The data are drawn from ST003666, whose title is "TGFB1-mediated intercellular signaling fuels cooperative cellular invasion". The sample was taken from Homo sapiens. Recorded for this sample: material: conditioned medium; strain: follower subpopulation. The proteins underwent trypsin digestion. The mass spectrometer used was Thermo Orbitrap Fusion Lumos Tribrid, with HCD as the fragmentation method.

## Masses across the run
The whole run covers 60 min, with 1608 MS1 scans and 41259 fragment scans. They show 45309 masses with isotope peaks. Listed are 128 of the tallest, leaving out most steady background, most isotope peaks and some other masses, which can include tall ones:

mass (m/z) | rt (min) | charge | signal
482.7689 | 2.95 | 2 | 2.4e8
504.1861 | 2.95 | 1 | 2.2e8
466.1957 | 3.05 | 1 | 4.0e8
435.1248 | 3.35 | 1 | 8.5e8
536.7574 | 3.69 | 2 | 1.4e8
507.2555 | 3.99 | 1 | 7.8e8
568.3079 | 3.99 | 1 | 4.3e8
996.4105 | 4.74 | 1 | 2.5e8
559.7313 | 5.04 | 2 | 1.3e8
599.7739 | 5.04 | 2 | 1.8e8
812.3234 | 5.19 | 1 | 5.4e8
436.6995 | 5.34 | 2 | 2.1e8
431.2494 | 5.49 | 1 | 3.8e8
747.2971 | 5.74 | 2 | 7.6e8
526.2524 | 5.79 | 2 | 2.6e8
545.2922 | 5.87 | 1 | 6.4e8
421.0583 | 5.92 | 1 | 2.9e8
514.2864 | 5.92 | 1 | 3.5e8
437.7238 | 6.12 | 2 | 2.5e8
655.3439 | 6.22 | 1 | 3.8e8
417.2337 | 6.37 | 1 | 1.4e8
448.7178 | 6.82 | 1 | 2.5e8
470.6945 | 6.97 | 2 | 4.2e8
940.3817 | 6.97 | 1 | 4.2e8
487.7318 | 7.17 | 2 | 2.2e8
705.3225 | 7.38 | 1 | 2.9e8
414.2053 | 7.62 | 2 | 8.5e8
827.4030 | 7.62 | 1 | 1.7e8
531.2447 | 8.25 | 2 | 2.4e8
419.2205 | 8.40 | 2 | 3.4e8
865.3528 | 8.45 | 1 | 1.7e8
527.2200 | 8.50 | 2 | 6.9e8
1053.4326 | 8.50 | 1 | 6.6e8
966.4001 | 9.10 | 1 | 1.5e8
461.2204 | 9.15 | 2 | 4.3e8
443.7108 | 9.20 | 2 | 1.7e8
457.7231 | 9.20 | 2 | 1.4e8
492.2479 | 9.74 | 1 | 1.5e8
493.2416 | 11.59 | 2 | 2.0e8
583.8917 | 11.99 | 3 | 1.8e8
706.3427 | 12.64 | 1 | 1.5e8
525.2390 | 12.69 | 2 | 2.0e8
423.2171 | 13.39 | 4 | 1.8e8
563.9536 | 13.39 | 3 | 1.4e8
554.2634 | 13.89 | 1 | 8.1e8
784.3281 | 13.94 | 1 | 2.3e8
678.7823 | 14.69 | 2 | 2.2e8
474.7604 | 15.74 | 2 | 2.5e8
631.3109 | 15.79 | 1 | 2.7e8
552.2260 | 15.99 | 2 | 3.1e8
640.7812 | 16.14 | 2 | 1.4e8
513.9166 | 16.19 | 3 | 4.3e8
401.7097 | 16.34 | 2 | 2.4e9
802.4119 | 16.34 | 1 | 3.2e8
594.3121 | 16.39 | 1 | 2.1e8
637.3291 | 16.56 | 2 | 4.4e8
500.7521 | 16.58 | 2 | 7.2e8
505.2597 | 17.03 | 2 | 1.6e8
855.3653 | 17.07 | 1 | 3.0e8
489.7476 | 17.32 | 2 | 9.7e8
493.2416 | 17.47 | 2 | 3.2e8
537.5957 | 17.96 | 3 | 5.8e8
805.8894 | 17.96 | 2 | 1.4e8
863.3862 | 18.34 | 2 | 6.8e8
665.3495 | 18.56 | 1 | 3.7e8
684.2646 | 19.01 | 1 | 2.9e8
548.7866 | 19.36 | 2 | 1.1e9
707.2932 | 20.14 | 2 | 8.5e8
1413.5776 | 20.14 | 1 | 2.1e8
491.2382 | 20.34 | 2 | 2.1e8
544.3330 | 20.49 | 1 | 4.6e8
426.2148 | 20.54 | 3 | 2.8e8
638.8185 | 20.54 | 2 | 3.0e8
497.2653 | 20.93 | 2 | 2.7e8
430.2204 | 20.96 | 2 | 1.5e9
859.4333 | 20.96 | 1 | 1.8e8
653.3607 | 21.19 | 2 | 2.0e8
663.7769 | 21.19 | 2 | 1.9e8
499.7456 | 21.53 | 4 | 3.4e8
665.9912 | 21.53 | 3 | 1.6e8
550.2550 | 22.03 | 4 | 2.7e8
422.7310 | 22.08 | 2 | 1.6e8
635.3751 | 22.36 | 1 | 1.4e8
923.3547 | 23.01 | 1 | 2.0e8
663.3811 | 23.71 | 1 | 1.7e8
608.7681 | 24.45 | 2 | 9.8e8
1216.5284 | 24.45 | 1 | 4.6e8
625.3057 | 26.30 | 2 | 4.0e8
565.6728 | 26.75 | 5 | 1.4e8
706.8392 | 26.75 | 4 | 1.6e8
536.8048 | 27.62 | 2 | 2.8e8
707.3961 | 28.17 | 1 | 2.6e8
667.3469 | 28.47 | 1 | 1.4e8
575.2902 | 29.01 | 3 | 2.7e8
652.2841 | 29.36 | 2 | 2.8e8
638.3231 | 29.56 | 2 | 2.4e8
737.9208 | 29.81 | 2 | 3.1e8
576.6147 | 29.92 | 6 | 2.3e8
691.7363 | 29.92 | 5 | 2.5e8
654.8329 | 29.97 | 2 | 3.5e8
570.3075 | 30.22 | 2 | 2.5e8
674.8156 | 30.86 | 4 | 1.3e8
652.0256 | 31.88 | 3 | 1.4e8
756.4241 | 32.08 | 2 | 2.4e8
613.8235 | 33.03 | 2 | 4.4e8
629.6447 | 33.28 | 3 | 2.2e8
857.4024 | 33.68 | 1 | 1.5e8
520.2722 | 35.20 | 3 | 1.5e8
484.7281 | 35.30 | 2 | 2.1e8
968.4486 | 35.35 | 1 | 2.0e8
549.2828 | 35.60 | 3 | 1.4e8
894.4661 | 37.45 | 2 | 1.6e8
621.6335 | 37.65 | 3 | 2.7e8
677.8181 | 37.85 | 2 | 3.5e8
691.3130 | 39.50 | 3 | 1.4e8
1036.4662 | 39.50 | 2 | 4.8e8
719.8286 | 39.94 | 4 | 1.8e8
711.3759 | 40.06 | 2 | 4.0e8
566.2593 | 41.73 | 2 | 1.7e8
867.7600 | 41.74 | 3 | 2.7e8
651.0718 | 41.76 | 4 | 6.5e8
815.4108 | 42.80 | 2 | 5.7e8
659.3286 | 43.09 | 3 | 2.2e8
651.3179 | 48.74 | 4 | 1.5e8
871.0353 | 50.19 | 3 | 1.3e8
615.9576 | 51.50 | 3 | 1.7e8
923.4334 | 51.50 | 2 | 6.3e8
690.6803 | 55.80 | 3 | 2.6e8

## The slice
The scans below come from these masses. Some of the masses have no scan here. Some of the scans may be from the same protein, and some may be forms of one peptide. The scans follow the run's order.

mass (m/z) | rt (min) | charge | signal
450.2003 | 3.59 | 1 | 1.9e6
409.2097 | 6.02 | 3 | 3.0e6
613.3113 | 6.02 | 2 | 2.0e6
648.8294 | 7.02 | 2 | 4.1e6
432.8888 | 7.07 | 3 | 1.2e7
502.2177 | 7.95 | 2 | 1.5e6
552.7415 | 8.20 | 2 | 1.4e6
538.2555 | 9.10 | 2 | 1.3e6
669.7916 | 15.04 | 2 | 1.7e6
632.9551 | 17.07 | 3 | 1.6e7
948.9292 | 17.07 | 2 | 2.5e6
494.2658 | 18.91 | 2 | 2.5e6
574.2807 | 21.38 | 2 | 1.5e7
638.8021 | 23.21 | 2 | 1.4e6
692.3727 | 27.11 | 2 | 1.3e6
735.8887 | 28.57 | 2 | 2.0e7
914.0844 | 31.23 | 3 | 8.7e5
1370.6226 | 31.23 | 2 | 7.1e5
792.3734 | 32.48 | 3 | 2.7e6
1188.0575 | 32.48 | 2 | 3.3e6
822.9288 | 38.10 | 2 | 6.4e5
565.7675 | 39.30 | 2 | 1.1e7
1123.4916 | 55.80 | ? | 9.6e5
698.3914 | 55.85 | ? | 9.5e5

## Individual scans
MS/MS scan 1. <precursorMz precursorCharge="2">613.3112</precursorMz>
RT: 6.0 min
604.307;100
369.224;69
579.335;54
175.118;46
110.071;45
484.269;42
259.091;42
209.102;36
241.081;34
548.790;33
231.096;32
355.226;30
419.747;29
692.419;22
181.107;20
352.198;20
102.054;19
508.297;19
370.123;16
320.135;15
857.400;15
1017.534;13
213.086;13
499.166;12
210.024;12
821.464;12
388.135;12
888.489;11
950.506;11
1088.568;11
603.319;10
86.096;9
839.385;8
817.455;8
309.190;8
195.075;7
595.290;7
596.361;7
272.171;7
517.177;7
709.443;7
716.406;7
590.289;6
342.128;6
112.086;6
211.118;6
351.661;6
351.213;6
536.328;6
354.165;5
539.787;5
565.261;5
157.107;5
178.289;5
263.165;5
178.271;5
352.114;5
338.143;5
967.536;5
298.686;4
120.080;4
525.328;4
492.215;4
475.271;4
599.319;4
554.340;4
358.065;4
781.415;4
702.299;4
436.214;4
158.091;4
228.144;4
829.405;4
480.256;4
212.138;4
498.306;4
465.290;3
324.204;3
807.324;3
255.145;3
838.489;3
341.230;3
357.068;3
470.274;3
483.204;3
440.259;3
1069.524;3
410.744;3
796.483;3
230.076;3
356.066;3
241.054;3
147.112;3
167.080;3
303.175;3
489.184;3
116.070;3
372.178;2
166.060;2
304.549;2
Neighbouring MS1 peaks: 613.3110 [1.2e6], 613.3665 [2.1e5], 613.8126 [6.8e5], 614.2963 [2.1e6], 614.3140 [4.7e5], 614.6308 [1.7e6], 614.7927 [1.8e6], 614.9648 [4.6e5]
Labelled peaks:
175.12  y1
272.17  y2
369.22  y3
525.33  y4
596.36  y5
298.69  y5++
709.44  y6
355.23  y6++
838.49  y7
419.75  y7++
967.54  y8
484.27  y8++
548.79  y9++
259.09  b2
388.14  b3
517.18  b4
857.40  b7
157.11  y1-H2O
158.09  y1-NH3
255.15  y2-NH3
351.21  y3-H2O
352.20  y3-NH3
508.30  y4-NH3
579.34  y5-NH3
692.42  y6-NH3
821.46  y7-NH3
410.74  y7-H2O++
950.51  y8-NH3
539.79  y9-H2O++
241.08  b2-H2O
370.12  b3-H2O
499.17  b4-H2O
839.39  b7-H2O
102.05  a1
231.10  a2
489.18  a4
829.41  a7
604.31  p-H2O++
228.14  AR internal
341.23  LAR internal
354.17  EEL-H2O internal
372.18  EEL internal
470.27  ELAR internal
86.10  imm. L/I
112.09  imm. R-NH3
Candidates:
#1 EEEELARPPR, secure

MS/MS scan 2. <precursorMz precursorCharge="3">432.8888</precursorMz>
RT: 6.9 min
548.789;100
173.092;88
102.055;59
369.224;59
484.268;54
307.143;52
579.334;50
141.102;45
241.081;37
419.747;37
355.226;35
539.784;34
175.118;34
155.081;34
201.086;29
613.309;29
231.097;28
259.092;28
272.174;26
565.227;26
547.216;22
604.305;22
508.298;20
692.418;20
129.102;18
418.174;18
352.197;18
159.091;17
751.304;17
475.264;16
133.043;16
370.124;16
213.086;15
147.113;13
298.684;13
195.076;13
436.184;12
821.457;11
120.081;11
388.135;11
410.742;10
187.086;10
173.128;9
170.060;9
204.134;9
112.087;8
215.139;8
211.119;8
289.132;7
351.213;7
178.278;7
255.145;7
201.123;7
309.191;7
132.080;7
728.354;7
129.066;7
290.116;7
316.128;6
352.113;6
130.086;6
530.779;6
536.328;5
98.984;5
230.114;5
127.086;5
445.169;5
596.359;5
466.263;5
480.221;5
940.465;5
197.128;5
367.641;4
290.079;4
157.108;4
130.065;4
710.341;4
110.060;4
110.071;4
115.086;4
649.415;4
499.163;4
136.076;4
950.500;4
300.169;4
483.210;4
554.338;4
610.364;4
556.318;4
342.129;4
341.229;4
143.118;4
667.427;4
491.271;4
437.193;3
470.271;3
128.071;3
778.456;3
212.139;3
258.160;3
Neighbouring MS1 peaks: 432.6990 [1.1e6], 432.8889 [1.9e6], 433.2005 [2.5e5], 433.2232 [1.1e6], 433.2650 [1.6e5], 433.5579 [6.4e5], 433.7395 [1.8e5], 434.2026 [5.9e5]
Against scan 1, this peptide measures about 71.04 Da heavier. Shared peaks include scan 1's y2, y3, y5, y5++, y6++, y7++, y8++ and y9++.
Labelled peaks:
175.12  y1
272.17  y2
369.22  y3
596.36  y5
298.68  y5++
355.23  y6++
419.75  y7++
484.27  y8++
548.79  y9++
613.31  y10++
201.09  b2
157.11  y1-H2O
255.15  y2-NH3
351.21  y3-H2O
352.20  y3-NH3
508.30  y4-NH3
579.33  y5-NH3
692.42  y6-NH3
821.46  y7-NH3
410.74  y7-H2O++
950.50  y8-NH3
475.26  y8-H2O++
539.78  y9-H2O++
604.31  y10-H2O++
173.09  a2
231.10  EE-CO internal
241.08  EE-H2O internal
259.09  EE internal
341.23  LAR internal
370.12  EEE-H2O internal
388.14  EEE internal
470.27  ELAR internal
102.06  imm. E
112.09  imm. R-NH3
Candidates:
#1 AEEEELARPPR, secure

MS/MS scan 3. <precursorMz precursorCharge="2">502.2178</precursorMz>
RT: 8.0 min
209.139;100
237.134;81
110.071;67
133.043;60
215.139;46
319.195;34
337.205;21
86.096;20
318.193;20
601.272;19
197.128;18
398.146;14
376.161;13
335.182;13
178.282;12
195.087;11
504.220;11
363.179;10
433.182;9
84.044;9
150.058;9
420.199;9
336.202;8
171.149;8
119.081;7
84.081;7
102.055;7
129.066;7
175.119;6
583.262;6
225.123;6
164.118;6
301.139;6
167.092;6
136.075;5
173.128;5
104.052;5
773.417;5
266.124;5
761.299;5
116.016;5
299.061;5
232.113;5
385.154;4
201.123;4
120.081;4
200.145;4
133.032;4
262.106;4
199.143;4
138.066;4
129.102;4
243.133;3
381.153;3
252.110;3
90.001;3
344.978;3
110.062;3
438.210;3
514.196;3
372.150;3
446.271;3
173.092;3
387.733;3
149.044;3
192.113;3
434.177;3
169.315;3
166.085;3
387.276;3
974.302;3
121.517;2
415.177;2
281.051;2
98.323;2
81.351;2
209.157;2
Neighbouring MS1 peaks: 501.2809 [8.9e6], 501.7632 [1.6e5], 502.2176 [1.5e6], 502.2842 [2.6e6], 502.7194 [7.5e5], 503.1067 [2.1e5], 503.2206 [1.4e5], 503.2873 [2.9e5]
Labelled peaks:
376.16  y3
433.18  y4
504.22  y5
601.27  y6
301.14  y6++
761.30  y7
381.15  y7++
243.13  b2
225.12  b2-H2O
385.15  b3-H2O
102.06  a1
215.14  a2
252.11  GHG internal
266.12  AGH internal
363.18  PAGH internal
420.20  PAGHG internal
84.04  imm. E-H2O
86.10  imm. L/I
110.07  imm. H
133.04  imm. C(cam)
136.08  imm. Y
Candidates:
#1 EIC[Carbamidomethyl]PAGHGY, probable

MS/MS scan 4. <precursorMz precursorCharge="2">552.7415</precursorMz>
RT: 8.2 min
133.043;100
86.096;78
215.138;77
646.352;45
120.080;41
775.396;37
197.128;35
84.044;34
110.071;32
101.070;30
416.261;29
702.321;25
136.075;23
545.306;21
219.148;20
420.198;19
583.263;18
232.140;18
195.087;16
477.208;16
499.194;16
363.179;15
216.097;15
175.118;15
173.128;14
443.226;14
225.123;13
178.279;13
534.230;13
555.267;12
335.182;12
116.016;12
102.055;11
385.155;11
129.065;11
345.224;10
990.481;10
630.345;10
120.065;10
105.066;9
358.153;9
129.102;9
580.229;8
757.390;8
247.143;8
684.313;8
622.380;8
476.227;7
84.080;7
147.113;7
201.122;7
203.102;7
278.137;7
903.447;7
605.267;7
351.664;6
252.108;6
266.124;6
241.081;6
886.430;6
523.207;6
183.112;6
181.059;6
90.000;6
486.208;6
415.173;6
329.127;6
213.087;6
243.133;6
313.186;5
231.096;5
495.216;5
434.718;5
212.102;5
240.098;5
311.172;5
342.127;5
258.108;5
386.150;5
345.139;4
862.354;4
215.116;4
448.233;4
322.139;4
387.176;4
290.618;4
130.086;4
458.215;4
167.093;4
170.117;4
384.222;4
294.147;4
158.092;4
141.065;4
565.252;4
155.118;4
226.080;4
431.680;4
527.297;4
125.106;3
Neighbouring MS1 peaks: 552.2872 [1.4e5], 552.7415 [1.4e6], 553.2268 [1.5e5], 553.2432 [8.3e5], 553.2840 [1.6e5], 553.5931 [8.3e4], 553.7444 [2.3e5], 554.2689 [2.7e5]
Relative to scan 3, this peptide measures about 101.05 Da heavier. Shared peaks include scan 3's b2. Shifted by that mass, divided by the ion's charge: that scan's y3 to 477.21 (y4 here), y4 to 534.23 (y5 here), y5 to 605.27 (y6 here), y6 to 702.32 (y7 here), y6++ to 351.66 (y7++ here).
Labelled peaks:
120.07  y1
477.21  y4
534.23  y5
605.27  y6
702.32  y7
351.66  y7++
862.35  y8
431.68  y8++
243.13  b2
322.14  y3-H2O
684.31  y7-H2O
225.12  b2-H2O
385.16  b3-H2O
102.06  a1
215.14  a2
252.11  GHG internal
266.12  AGH internal
329.13  C[Carbamidomethyl]PA internal
358.15  HGY internal
363.18  PAGH internal
386.15  C[Carbamidomethyl]PAG internal
415.17  GHGY internal
420.20  PAGHG internal
583.26  PAGHGY internal
84.04  imm. E-H2O
86.10  imm. L/I
110.07  imm. H
133.04  imm. C(cam)
136.08  imm. Y
Candidates:
#1 EIC[Carbamidomethyl]PAGHGYT, probable

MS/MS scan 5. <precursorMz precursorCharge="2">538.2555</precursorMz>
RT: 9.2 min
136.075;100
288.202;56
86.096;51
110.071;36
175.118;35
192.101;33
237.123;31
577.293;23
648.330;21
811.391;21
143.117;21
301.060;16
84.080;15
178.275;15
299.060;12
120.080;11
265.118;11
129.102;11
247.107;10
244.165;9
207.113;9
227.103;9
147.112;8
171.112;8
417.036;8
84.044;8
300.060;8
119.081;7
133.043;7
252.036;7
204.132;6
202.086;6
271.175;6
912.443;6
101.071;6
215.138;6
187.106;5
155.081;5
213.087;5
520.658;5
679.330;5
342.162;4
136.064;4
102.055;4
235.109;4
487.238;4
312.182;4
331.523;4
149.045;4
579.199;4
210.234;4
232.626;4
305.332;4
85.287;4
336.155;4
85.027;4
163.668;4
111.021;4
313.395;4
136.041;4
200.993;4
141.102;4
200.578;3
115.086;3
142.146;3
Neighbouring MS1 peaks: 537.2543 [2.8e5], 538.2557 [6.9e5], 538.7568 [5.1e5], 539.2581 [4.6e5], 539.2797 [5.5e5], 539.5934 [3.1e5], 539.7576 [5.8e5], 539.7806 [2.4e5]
Labelled peaks:
175.12  y1
288.20  y2
577.29  y5
648.33  y6
811.39  y7
912.44  y8
265.12  b2
271.18  y2-NH3
247.11  b2-H2O
237.12  a2
207.11  YA-CO internal
235.11  YA internal
336.16  TYA internal
86.10  imm. L/I
136.08  imm. Y
Candidates:
#1 YTYASSDIR, secure

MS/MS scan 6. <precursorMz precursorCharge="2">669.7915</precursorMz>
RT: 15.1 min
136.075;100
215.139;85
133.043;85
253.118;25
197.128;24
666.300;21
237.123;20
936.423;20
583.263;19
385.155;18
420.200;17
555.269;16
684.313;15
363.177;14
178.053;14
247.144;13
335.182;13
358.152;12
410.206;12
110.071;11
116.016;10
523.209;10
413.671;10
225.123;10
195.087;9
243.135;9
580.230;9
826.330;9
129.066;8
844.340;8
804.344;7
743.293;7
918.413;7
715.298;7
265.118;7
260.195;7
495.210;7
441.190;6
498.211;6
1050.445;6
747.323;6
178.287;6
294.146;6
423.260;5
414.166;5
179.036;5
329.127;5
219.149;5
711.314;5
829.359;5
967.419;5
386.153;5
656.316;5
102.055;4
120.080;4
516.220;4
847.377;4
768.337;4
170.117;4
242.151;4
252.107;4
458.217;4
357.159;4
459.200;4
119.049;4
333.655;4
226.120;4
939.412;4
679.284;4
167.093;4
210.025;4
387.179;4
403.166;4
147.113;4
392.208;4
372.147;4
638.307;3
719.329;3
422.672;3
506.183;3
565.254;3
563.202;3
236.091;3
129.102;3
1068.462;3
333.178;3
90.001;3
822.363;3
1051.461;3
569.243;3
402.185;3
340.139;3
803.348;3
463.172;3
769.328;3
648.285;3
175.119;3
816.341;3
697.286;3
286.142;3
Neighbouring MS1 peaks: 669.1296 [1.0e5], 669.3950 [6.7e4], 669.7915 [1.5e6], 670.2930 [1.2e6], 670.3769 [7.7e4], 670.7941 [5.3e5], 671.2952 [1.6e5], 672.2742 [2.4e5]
Relative to scan 4, the neutral mass is about 234.10 Da heavier. The peaks in common include that scan's b2. Shifted by that mass: scan 4's y4 to 711.31 (y6 here), y5 to 768.34 (y7 here), y7 to 936.42 (y9 here).
Labelled peaks:
253.12  y2
711.31  y6
768.34  y7
936.42  y9
243.14  b2
403.17  b3
822.36  b8
918.41  y9-H2O
225.12  b2-H2O
385.16  b3-H2O
747.32  b7-H2O
804.34  b8-H2O
967.42  b9-H2O
1068.46  b10-H2O
102.06  a1
215.14  a2
226.12  PAG internal
329.13  C[Carbamidomethyl]PA internal
358.15  HGY internal
363.18  PAGH internal
386.15  C[Carbamidomethyl]PAG internal
420.20  PAGHG internal
459.20  HGYT internal
583.26  PAGHGY internal
110.07  imm. H
133.04  imm. C(cam)
136.08  imm. Y
Candidates:
#1 EIC[Carbamidomethyl]PAGHGYTYA, secure

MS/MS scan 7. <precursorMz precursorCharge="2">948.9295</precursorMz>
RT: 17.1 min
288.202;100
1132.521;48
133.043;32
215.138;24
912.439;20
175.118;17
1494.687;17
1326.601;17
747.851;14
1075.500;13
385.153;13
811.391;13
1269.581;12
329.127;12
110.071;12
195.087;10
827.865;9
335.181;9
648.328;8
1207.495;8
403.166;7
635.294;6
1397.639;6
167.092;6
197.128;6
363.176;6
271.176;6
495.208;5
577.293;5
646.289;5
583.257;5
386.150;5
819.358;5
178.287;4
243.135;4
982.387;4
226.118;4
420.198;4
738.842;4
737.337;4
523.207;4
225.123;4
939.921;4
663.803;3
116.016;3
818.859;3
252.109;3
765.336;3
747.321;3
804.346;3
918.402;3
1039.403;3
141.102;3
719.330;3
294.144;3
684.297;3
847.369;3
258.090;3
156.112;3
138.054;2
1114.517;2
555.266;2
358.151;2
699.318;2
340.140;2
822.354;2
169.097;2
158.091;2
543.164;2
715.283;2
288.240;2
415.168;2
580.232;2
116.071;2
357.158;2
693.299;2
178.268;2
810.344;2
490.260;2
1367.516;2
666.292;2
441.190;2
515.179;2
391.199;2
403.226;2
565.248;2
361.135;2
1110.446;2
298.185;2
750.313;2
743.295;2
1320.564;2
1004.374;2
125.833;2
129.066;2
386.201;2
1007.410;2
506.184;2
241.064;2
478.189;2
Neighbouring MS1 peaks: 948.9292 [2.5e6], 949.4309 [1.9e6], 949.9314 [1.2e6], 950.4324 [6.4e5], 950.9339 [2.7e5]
Against scan 6, the neutral mass is about 558.28 Da heavier. Shared peaks include that scan's b2, b3 and b8. Moved by the same mass: that scan's y2 to 811.39 (y7 here), y6 to 1269.58 (y11 here), y7 to 1326.60 (y12 here), y9 to 1494.69 (y14 here).
Labelled peaks:
175.12  y1
288.20  y2
403.23  y3
490.26  y4
577.29  y5
648.33  y6
811.39  y7
912.44  y8
1075.50  y9
1132.52  y10
1269.58  y11
635.29  y11++
1326.60  y12
663.80  y12++
1397.64  y13
699.32  y13++
1494.69  y14
747.85  y14++
827.87  y15++
243.14  b2
403.17  b3
765.34  b7
822.35  b8
1320.56  b12
158.09  y1-NH3
271.18  y2-NH3
386.20  y3-NH3
1114.52  y10-H2O
738.84  y14-H2O++
818.86  y15-H2O++
819.36  y15-NH3++
225.12  b2-H2O
385.15  b3-H2O
747.32  b7-H2O
804.35  b8-H2O
215.14  a2
737.34  a7
939.92  p-H2O++
129.07  AG internal
141.10  PA-CO internal
167.09  GH-CO internal
169.10  PA internal
195.09  GH internal
226.12  PAG internal
252.11  GHG internal
258.09  C[Carbamidomethyl]P internal
329.13  C[Carbamidomethyl]PA internal
358.15  HGY internal
361.14  ASSD internal
363.18  PAGH internal
386.15  C[Carbamidomethyl]PAG internal
415.17  GHGY internal
420.20  PAGHG internal
583.26  PAGHGY internal
110.07  imm. H
133.04  imm. C(cam)
Candidates:
#1 EIC[Carbamidomethyl]PAGHGYTYASSDIR, secure

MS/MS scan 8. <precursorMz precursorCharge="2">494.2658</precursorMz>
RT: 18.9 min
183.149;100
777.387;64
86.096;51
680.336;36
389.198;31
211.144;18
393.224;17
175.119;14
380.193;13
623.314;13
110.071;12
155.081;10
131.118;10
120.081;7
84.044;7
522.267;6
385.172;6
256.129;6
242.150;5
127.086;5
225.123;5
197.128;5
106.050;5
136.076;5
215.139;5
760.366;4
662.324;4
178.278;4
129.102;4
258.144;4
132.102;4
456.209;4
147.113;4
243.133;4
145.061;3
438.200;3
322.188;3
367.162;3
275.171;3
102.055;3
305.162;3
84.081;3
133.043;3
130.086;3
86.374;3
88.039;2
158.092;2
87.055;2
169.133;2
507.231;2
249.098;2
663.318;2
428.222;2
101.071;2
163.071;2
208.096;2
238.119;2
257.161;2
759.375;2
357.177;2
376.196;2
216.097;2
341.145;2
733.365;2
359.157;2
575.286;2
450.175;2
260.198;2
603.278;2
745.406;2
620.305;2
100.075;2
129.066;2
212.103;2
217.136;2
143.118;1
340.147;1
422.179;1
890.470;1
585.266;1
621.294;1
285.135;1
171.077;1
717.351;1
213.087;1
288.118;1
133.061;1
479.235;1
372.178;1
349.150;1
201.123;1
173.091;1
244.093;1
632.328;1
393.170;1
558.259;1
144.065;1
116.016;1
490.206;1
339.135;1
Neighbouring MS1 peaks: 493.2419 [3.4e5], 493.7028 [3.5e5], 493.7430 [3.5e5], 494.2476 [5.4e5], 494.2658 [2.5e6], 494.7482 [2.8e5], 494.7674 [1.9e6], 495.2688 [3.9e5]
Labelled peaks:
175.12  y1
322.19  y2
393.22  y3
522.27  y4
623.31  y5
680.34  y6
777.39  y7
389.20  y7++
890.47  y8
211.14  b2
158.09  y1-NH3
305.16  y2-NH3
376.20  y3-NH3
662.32  y6-H2O
759.38  y7-H2O
760.37  y7-NH3
380.19  y7-H2O++
183.15  a2
127.09  PG-CO internal
155.08  PG internal
238.12  PGT-H2O internal
256.13  PGT internal
288.12  GTE internal
359.16  GTEA internal
385.17  PGTE internal
456.21  PGTEA internal
603.28  PGTEAF internal
84.04  imm. E-H2O
86.10  imm. L/I
102.06  imm. E
120.08  imm. F
Candidates:
#1 PLPGTEAFR, secure

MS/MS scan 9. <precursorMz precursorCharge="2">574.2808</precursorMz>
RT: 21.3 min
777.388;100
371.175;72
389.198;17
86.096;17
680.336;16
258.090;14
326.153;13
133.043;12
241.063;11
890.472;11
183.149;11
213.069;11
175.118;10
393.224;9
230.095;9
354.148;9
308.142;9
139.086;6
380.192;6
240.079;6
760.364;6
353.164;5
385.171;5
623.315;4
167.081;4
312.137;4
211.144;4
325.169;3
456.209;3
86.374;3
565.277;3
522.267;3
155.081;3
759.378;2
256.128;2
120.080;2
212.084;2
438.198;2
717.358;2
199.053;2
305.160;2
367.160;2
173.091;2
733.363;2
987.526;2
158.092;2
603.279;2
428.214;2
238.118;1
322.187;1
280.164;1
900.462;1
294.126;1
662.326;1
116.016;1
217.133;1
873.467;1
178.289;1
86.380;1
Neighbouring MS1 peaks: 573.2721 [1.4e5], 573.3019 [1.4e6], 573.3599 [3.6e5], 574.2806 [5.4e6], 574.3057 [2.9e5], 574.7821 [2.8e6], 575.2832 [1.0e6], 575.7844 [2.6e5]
Against scan 8, the neutral mass is about 160.03 Da heavier. Shared peaks include that scan's y2, y3, y4, y5, y6, y7, y7++ and y8. Moved by the same mass: scan 8's b2 to 371.18 (b3 here).
Labelled peaks:
175.12  y1
322.19  y2
393.22  y3
522.27  y4
623.32  y5
680.34  y6
777.39  y7
389.20  y7++
890.47  y8
987.53  y9
258.09  b2
371.18  b3
158.09  y1-NH3
305.16  y2-NH3
662.33  y6-H2O
759.38  y7-H2O
760.36  y7-NH3
380.19  y7-H2O++
240.08  b2-H2O
353.16  b3-H2O
133.04  a1
230.10  a2
565.28  p-H2O++
155.08  PG internal
183.15  PL-CO internal
211.14  PL internal
238.12  PGT-H2O internal
256.13  PGT internal
385.17  PGTE internal
456.21  PGTEA internal
603.28  PGTEAF internal
86.10  imm. L/I
120.08  imm. F
Candidates:
#1 C[Carbamidomethyl]PLPGTEAFR, secure

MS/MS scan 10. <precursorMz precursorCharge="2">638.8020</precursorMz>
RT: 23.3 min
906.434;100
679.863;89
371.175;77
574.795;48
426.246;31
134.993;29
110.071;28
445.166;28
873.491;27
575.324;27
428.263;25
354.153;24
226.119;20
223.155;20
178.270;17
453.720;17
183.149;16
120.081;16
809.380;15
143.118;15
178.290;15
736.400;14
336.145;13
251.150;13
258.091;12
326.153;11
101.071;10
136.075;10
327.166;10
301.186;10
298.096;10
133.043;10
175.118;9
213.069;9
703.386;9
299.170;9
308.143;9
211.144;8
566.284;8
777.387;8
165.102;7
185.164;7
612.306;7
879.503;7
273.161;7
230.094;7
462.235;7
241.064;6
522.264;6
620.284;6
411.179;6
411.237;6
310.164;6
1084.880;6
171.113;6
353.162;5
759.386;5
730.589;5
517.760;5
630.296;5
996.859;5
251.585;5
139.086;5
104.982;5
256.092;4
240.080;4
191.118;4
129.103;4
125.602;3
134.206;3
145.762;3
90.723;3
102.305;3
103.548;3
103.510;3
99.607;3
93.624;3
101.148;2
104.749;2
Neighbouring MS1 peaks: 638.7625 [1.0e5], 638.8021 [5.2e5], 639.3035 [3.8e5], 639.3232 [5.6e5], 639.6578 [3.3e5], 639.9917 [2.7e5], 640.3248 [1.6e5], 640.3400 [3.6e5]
Compared with scan 9, this peptide measures about 129.04 Da heavier. Recurring here: that scan's b2 and b3. Moved by the same mass, divided by the ion's charge: that scan's y3 to 522.26 (y4 here), y6 to 809.38 (y7 here), y7 to 906.43 (y8 here), y7++ to 453.72 (y8++ here).
Labelled peaks:
522.26  y4
809.38  y7
906.43  y8
453.72  y8++
258.09  b2
371.18  b3
240.08  b2-H2O
353.16  b3-H2O
133.04  a1
230.09  a2
630.30  p-NH3++
120.08  imm. F
Candidates:
#1 C[Carbamidomethyl]PLPGTEAFRE, secure

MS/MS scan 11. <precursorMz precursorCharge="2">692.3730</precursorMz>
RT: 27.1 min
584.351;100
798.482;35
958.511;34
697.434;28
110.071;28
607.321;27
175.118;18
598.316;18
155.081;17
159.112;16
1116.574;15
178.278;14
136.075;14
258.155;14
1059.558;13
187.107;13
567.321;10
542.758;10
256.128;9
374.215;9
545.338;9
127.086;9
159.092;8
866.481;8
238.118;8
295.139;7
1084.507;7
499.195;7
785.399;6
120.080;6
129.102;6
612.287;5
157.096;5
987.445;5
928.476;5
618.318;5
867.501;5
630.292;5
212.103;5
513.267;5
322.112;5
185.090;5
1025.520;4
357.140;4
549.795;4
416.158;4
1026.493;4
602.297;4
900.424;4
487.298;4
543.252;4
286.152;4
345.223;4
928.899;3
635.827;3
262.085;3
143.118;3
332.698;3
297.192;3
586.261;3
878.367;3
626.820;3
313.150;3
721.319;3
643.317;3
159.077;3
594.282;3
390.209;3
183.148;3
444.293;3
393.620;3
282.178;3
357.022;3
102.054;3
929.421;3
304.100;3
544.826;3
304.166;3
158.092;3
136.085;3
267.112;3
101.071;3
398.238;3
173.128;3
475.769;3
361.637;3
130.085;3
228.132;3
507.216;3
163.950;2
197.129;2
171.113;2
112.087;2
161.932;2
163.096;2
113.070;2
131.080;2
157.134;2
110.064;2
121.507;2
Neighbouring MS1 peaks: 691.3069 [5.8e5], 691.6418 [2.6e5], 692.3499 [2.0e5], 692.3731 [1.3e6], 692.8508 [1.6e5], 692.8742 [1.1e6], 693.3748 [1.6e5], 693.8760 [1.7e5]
Labelled peaks:
175.12  y1
374.22  y3
487.30  y4
584.35  y5
697.43  y6
798.48  y7
958.51  y8
1059.56  y9
1116.57  y10
607.32  y11++
635.83  y12++
171.11  b2
586.26  b6
158.09  y1-NH3
286.15  y2-NH3
567.32  y5-NH3
549.80  y10-H2O++
598.32  y11-H2O++
626.82  y12-H2O++
143.12  a2
127.09  GP-CO internal
131.08  GT-CO internal
155.08  GP internal
159.08  GT internal
212.10  GPG internal
238.12  PGT-H2O internal
256.13  PGT internal
262.09  TC[Carbamidomethyl] internal
313.15  GPGT internal
416.16  PGTC[Carbamidomethyl] internal
630.29  PGTC[Carbamidomethyl]TL internal
101.07  imm. Q
112.09  imm. R-NH3
Candidates:
#1 LGPGTC[Carbamidomethyl]TLPLAQR, secure

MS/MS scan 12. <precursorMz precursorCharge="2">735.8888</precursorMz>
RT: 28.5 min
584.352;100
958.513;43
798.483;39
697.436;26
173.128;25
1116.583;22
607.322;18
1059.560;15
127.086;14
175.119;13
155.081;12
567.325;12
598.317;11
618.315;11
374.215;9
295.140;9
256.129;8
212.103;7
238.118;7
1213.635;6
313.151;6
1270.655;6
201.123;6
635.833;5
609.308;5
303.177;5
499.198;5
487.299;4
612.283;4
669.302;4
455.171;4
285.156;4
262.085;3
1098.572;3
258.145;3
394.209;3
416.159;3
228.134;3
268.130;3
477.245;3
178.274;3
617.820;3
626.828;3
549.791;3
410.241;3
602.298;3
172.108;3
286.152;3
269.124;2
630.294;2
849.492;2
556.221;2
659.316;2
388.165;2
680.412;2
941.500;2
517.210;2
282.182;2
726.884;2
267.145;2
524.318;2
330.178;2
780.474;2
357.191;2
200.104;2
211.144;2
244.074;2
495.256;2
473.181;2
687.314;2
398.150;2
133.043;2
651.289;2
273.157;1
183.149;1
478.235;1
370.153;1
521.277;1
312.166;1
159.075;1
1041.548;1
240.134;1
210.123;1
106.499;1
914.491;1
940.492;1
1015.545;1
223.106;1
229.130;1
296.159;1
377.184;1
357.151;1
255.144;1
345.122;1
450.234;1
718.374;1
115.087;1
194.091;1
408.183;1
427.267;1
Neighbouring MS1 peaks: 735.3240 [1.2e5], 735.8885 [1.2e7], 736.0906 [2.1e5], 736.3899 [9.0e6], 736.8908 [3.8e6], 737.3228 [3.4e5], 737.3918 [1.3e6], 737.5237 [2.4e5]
Compared with scan 11, this peptide measures about 87.03 Da heavier. The peaks in common include that scan's y5, y6, y7, y8, y9, y10, y11++ and y12++. Shifted by that mass: that scan's b2 to 258.15 (b3 here).
Labelled peaks:
175.12  y1
303.18  y2
374.22  y3
487.30  y4
584.35  y5
697.44  y6
798.48  y7
958.51  y8
1059.56  y9
1116.58  y10
1213.64  y11
607.32  y11++
1270.66  y12
635.83  y12++
201.12  b2
258.15  b3
286.15  y2-NH3
357.19  y3-NH3
567.33  y5-NH3
680.41  y6-NH3
780.47  y7-H2O
1041.55  y9-H2O
521.28  y9-H2O++
1098.57  y10-H2O
549.79  y10-H2O++
598.32  y11-H2O++
626.83  y12-H2O++
240.13  b3-H2O
394.21  b5-H2O
495.26  b6-H2O
173.13  a2
726.88  p-H2O++
127.09  GP-CO internal
155.08  GP internal
159.08  GT internal
172.11  AQ-CO internal
183.15  LP-CO internal
200.10  AQ internal
211.14  LP internal
212.10  GPG internal
238.12  PGT-H2O internal
244.07  TC[Carbamidomethyl]-H2O internal
256.13  PGT internal
262.09  TC[Carbamidomethyl] internal
282.18  PLA internal
313.15  GPGT internal
410.24  PLAQ internal
416.16  PGTC[Carbamidomethyl] internal
517.21  PGTC[Carbamidomethyl]T internal
630.29  PGTC[Carbamidomethyl]TL internal
133.04  imm. C(cam)
Candidates:
#1 SLGPGTC[Carbamidomethyl]TLPLAQR, secure

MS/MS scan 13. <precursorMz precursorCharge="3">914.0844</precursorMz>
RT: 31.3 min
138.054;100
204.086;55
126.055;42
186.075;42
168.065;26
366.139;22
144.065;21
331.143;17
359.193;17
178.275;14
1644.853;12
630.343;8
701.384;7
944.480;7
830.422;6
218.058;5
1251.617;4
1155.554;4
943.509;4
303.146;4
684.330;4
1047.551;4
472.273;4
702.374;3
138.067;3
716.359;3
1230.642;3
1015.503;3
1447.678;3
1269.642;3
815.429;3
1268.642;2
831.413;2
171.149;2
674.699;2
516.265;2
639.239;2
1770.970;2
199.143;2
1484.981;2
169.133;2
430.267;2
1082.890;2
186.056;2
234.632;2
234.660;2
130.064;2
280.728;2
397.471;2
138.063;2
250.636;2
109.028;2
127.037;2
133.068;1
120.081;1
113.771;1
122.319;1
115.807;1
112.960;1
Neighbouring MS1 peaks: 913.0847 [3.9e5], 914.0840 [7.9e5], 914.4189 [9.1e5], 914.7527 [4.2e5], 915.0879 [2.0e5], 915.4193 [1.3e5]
Labelled peaks:
359.19  y3
472.27  y4
630.34  y6
701.38  y7
830.42  y8
943.51  y9
1230.64  y11
199.14  b2
516.27  b5
815.43  b7
944.48  b8
1015.50  b9
684.33  b6-H2O
1155.55  b11-H2O
1268.64  b12-H2O
171.15  a2
138.05  HexNAc fragment
144.07  HexNAc fragment
168.07  HexNAc-2H2O
186.08  HexNAc-H2O
204.09  HexNAc
366.14  HexHexNAc
1644.85  Y0
1269.64  b12-H2O isotope
Candidates:
#1 VVTDTWLEAGTIPDK with O-linked sugar of composition HexNAc3Hex3 (+1095.397 Da) (unlocalised), probable

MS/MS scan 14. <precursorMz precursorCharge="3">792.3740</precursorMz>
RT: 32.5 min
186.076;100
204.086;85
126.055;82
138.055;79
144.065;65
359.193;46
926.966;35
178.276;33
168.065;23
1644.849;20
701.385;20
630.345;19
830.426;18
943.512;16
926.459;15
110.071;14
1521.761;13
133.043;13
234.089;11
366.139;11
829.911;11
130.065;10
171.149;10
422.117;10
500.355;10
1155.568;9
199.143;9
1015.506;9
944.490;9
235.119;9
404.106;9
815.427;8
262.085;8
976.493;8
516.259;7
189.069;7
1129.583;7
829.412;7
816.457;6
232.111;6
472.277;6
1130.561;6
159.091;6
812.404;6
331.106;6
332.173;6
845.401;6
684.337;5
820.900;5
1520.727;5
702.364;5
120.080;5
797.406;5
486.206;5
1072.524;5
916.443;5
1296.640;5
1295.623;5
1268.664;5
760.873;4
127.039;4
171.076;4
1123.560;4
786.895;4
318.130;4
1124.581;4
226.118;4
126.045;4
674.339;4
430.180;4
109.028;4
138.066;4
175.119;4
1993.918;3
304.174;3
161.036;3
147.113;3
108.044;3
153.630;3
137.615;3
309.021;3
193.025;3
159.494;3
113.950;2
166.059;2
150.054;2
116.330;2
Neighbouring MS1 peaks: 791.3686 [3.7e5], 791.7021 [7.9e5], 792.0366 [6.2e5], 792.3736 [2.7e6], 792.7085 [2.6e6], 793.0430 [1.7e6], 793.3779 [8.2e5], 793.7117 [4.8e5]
Labelled peaks:
147.11  y1
359.19  y3
472.28  y4
630.35  y6
701.39  y7
830.43  y8
943.51  y9
1129.58  y10
199.14  b2
516.26  b5
815.43  b7
944.49  b8
1015.51  b9
1072.52  b10
812.40  y8-H2O
684.34  b6-H2O
797.41  b7-H2O
926.46  b8-H2O
1155.57  b11-H2O
1268.66  b12-H2O
171.15  a2
138.06  HexNAc fragment
144.07  HexNAc fragment
168.07  HexNAc-2H2O
186.08  HexNAc-H2O
204.09  HexNAc
366.14  HexHexNAc
1644.85  Y0
318.13  TDT internal
159.09  imm. W
Candidates:
#1 VVTDTWLEAGTIPDK plus O-linked sugar of composition HexNAc2Hex2 (+730.264 Da), site not determined, probable

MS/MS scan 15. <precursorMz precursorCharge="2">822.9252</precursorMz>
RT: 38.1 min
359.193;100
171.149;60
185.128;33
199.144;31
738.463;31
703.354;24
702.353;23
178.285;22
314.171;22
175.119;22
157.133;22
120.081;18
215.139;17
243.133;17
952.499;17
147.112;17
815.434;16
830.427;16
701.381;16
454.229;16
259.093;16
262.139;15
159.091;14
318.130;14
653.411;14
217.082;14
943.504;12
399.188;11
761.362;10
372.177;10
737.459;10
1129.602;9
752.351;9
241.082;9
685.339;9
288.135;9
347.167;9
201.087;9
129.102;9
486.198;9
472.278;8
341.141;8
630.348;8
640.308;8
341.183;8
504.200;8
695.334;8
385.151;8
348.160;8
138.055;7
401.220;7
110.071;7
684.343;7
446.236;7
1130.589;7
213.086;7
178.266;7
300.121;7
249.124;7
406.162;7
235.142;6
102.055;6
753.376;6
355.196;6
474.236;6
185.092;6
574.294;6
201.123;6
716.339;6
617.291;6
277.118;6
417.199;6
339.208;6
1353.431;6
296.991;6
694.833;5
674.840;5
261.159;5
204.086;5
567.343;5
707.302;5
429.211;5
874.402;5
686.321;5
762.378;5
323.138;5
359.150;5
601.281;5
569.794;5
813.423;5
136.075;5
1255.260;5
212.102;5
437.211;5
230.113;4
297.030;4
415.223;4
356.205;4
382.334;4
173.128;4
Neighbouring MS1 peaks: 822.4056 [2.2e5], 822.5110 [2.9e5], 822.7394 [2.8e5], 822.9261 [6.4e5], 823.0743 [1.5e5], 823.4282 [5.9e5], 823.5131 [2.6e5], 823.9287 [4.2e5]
Labelled peaks:
147.11  y1
262.14  y2
359.19  y3
472.28  y4
630.35  y6
701.38  y7
830.43  y8
943.50  y9
1129.60  y10
199.14  b2
415.22  b4
702.35  b6
815.43  b7
129.10  y1-H2O
341.18  y3-H2O
684.34  b6-H2O
171.15  a2
212.10  AGT-H2O internal
230.11  AGT internal
300.12  TDT-H2O internal
314.17  LEA internal
318.13  TDT internal
401.22  TWL internal
417.20  VTDT internal
429.21  WLE internal
102.06  imm. E
159.09  imm. W
Candidates:
#1 VVTDTWLEAGTIPDK, secure

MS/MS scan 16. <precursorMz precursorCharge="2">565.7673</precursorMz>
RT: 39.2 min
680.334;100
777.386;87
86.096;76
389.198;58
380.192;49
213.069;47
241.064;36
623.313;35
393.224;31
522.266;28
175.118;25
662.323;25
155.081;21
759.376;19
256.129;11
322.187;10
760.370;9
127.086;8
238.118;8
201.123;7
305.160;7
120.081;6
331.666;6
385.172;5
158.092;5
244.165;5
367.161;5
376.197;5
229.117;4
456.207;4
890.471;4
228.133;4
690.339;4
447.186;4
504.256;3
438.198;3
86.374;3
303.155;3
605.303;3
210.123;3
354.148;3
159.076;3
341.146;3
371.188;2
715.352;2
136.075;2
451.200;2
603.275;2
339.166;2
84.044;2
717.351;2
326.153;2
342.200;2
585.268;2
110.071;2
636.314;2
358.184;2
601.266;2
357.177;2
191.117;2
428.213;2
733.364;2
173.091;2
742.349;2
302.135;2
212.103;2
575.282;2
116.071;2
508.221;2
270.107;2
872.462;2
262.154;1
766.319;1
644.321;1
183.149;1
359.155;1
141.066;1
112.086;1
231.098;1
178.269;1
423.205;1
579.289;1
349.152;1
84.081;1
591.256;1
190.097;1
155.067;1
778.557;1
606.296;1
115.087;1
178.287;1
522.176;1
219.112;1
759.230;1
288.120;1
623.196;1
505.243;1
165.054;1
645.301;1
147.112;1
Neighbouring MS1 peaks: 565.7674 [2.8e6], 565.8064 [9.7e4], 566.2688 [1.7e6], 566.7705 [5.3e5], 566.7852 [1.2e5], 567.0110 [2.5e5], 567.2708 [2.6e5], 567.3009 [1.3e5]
Against scan 9, this peptide measures about 17.03 Da lighter. Recurring here: scan 9's y2, y3, y4, y5, y6, y7, y7++ and y8. Moved by the same mass: scan 9's b2 to 241.06, b3 to 354.15.
Labelled peaks:
175.12  y1
322.19  y2
393.22  y3
522.27  y4
623.31  y5
680.33  y6
777.39  y7
389.20  y7++
890.47  y8
241.06  b2
354.15  b3
451.20  b4
508.22  b5
158.09  y1-NH3
305.16  y2-NH3
376.20  y3-NH3
504.26  y4-H2O
505.24  y4-NH3
605.30  y5-H2O
303.16  y5-H2O++
662.32  y6-H2O
331.67  y6-H2O++
759.38  y7-H2O
380.19  y7-H2O++
872.46  y8-H2O
591.26  b6-H2O
213.07  a2
326.15  a3
423.21  a4
127.09  PG-CO internal
141.07  GT-H2O internal
155.08  PG internal
159.08  GT internal
191.12  AF-CO internal
219.11  AF internal
231.10  TE internal
238.12  PGT-H2O internal
256.13  PGT internal
270.11  GTE-H2O internal
288.12  GTE internal
302.14  TEA internal
359.16  GTEA internal
385.17  PGTE internal
456.21  PGTEA internal
603.28  PGTEAF internal
84.04  imm. E-H2O
86.10  imm. L/I
112.09  imm. R-NH3
120.08  imm. F
Candidates:
#1 C[Pyro-carbamidomethyl]PLPGTEAFR, favoured

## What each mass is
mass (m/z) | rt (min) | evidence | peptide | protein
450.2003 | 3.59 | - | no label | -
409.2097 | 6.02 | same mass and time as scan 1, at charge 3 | EEEELARPPR | LTBP2
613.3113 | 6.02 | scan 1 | EEEELARPPR | LTBP2
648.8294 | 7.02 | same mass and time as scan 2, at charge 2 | AEEEELARPPR | LTBP2
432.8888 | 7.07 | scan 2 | AEEEELARPPR | LTBP2
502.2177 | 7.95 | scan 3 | EIC[Carbamidomethyl]PAGHGY | LTBP2
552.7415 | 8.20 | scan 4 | EIC[Carbamidomethyl]PAGHGYT | LTBP2
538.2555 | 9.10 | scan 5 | YTYASSDIR | LTBP2
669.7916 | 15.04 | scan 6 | EIC[Carbamidomethyl]PAGHGYTYA | LTBP2
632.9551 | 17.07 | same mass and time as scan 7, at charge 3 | EIC[Carbamidomethyl]PAGHGYTYASSDIR | LTBP2
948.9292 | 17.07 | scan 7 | EIC[Carbamidomethyl]PAGHGYTYASSDIR | LTBP2
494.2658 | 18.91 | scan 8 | PLPGTEAFR | LTBP2
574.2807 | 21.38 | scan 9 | C[Carbamidomethyl]PLPGTEAFR | LTBP2
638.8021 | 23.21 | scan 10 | C[Carbamidomethyl]PLPGTEAFRE | LTBP2
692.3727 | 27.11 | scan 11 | LGPGTC[Carbamidomethyl]TLPLAQR | LTBP2
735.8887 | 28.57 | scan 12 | SLGPGTC[Carbamidomethyl]TLPLAQR | LTBP2
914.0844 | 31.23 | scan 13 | VVTDTWLEAGTIPDK and O-linked sugar of composition HexNAc3Hex3 (+1095.397 Da), position not fixed by the fragments | LTBP2
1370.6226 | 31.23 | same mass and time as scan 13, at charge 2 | VVTDTWLEAGTIPDK plus O-linked sugar of composition HexNAc3Hex3 (+1095.397 Da), site not determined | LTBP2
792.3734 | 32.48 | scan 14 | VVTDTWLEAGTIPDK with O-linked sugar of composition HexNAc2Hex2 (+730.264 Da) (unlocalised) | LTBP2
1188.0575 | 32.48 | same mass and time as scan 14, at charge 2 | VVTDTWLEAGTIPDK plus O-linked sugar of composition HexNAc2Hex2 (+730.264 Da), site not determined | LTBP2
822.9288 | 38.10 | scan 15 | VVTDTWLEAGTIPDK | LTBP2
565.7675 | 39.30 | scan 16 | C[Pyro-carbamidomethyl]PLPGTEAFR (uncertain) | LTBP2, if the peptide is right
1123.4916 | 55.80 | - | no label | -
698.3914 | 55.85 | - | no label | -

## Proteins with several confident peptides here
- Scans 1, 2, 3, 4, 5, 6, 7, 8, 9, 10, 11, 12, 13, 14 and 15: 13 peptides of Latent-transforming growth factor beta-binding protein 2 (LTBP2, Q14767). These scans cover residues 677-690, 712-738, 744-754 and 775-789 of its 1821 residues. Scan 16 may belong here too.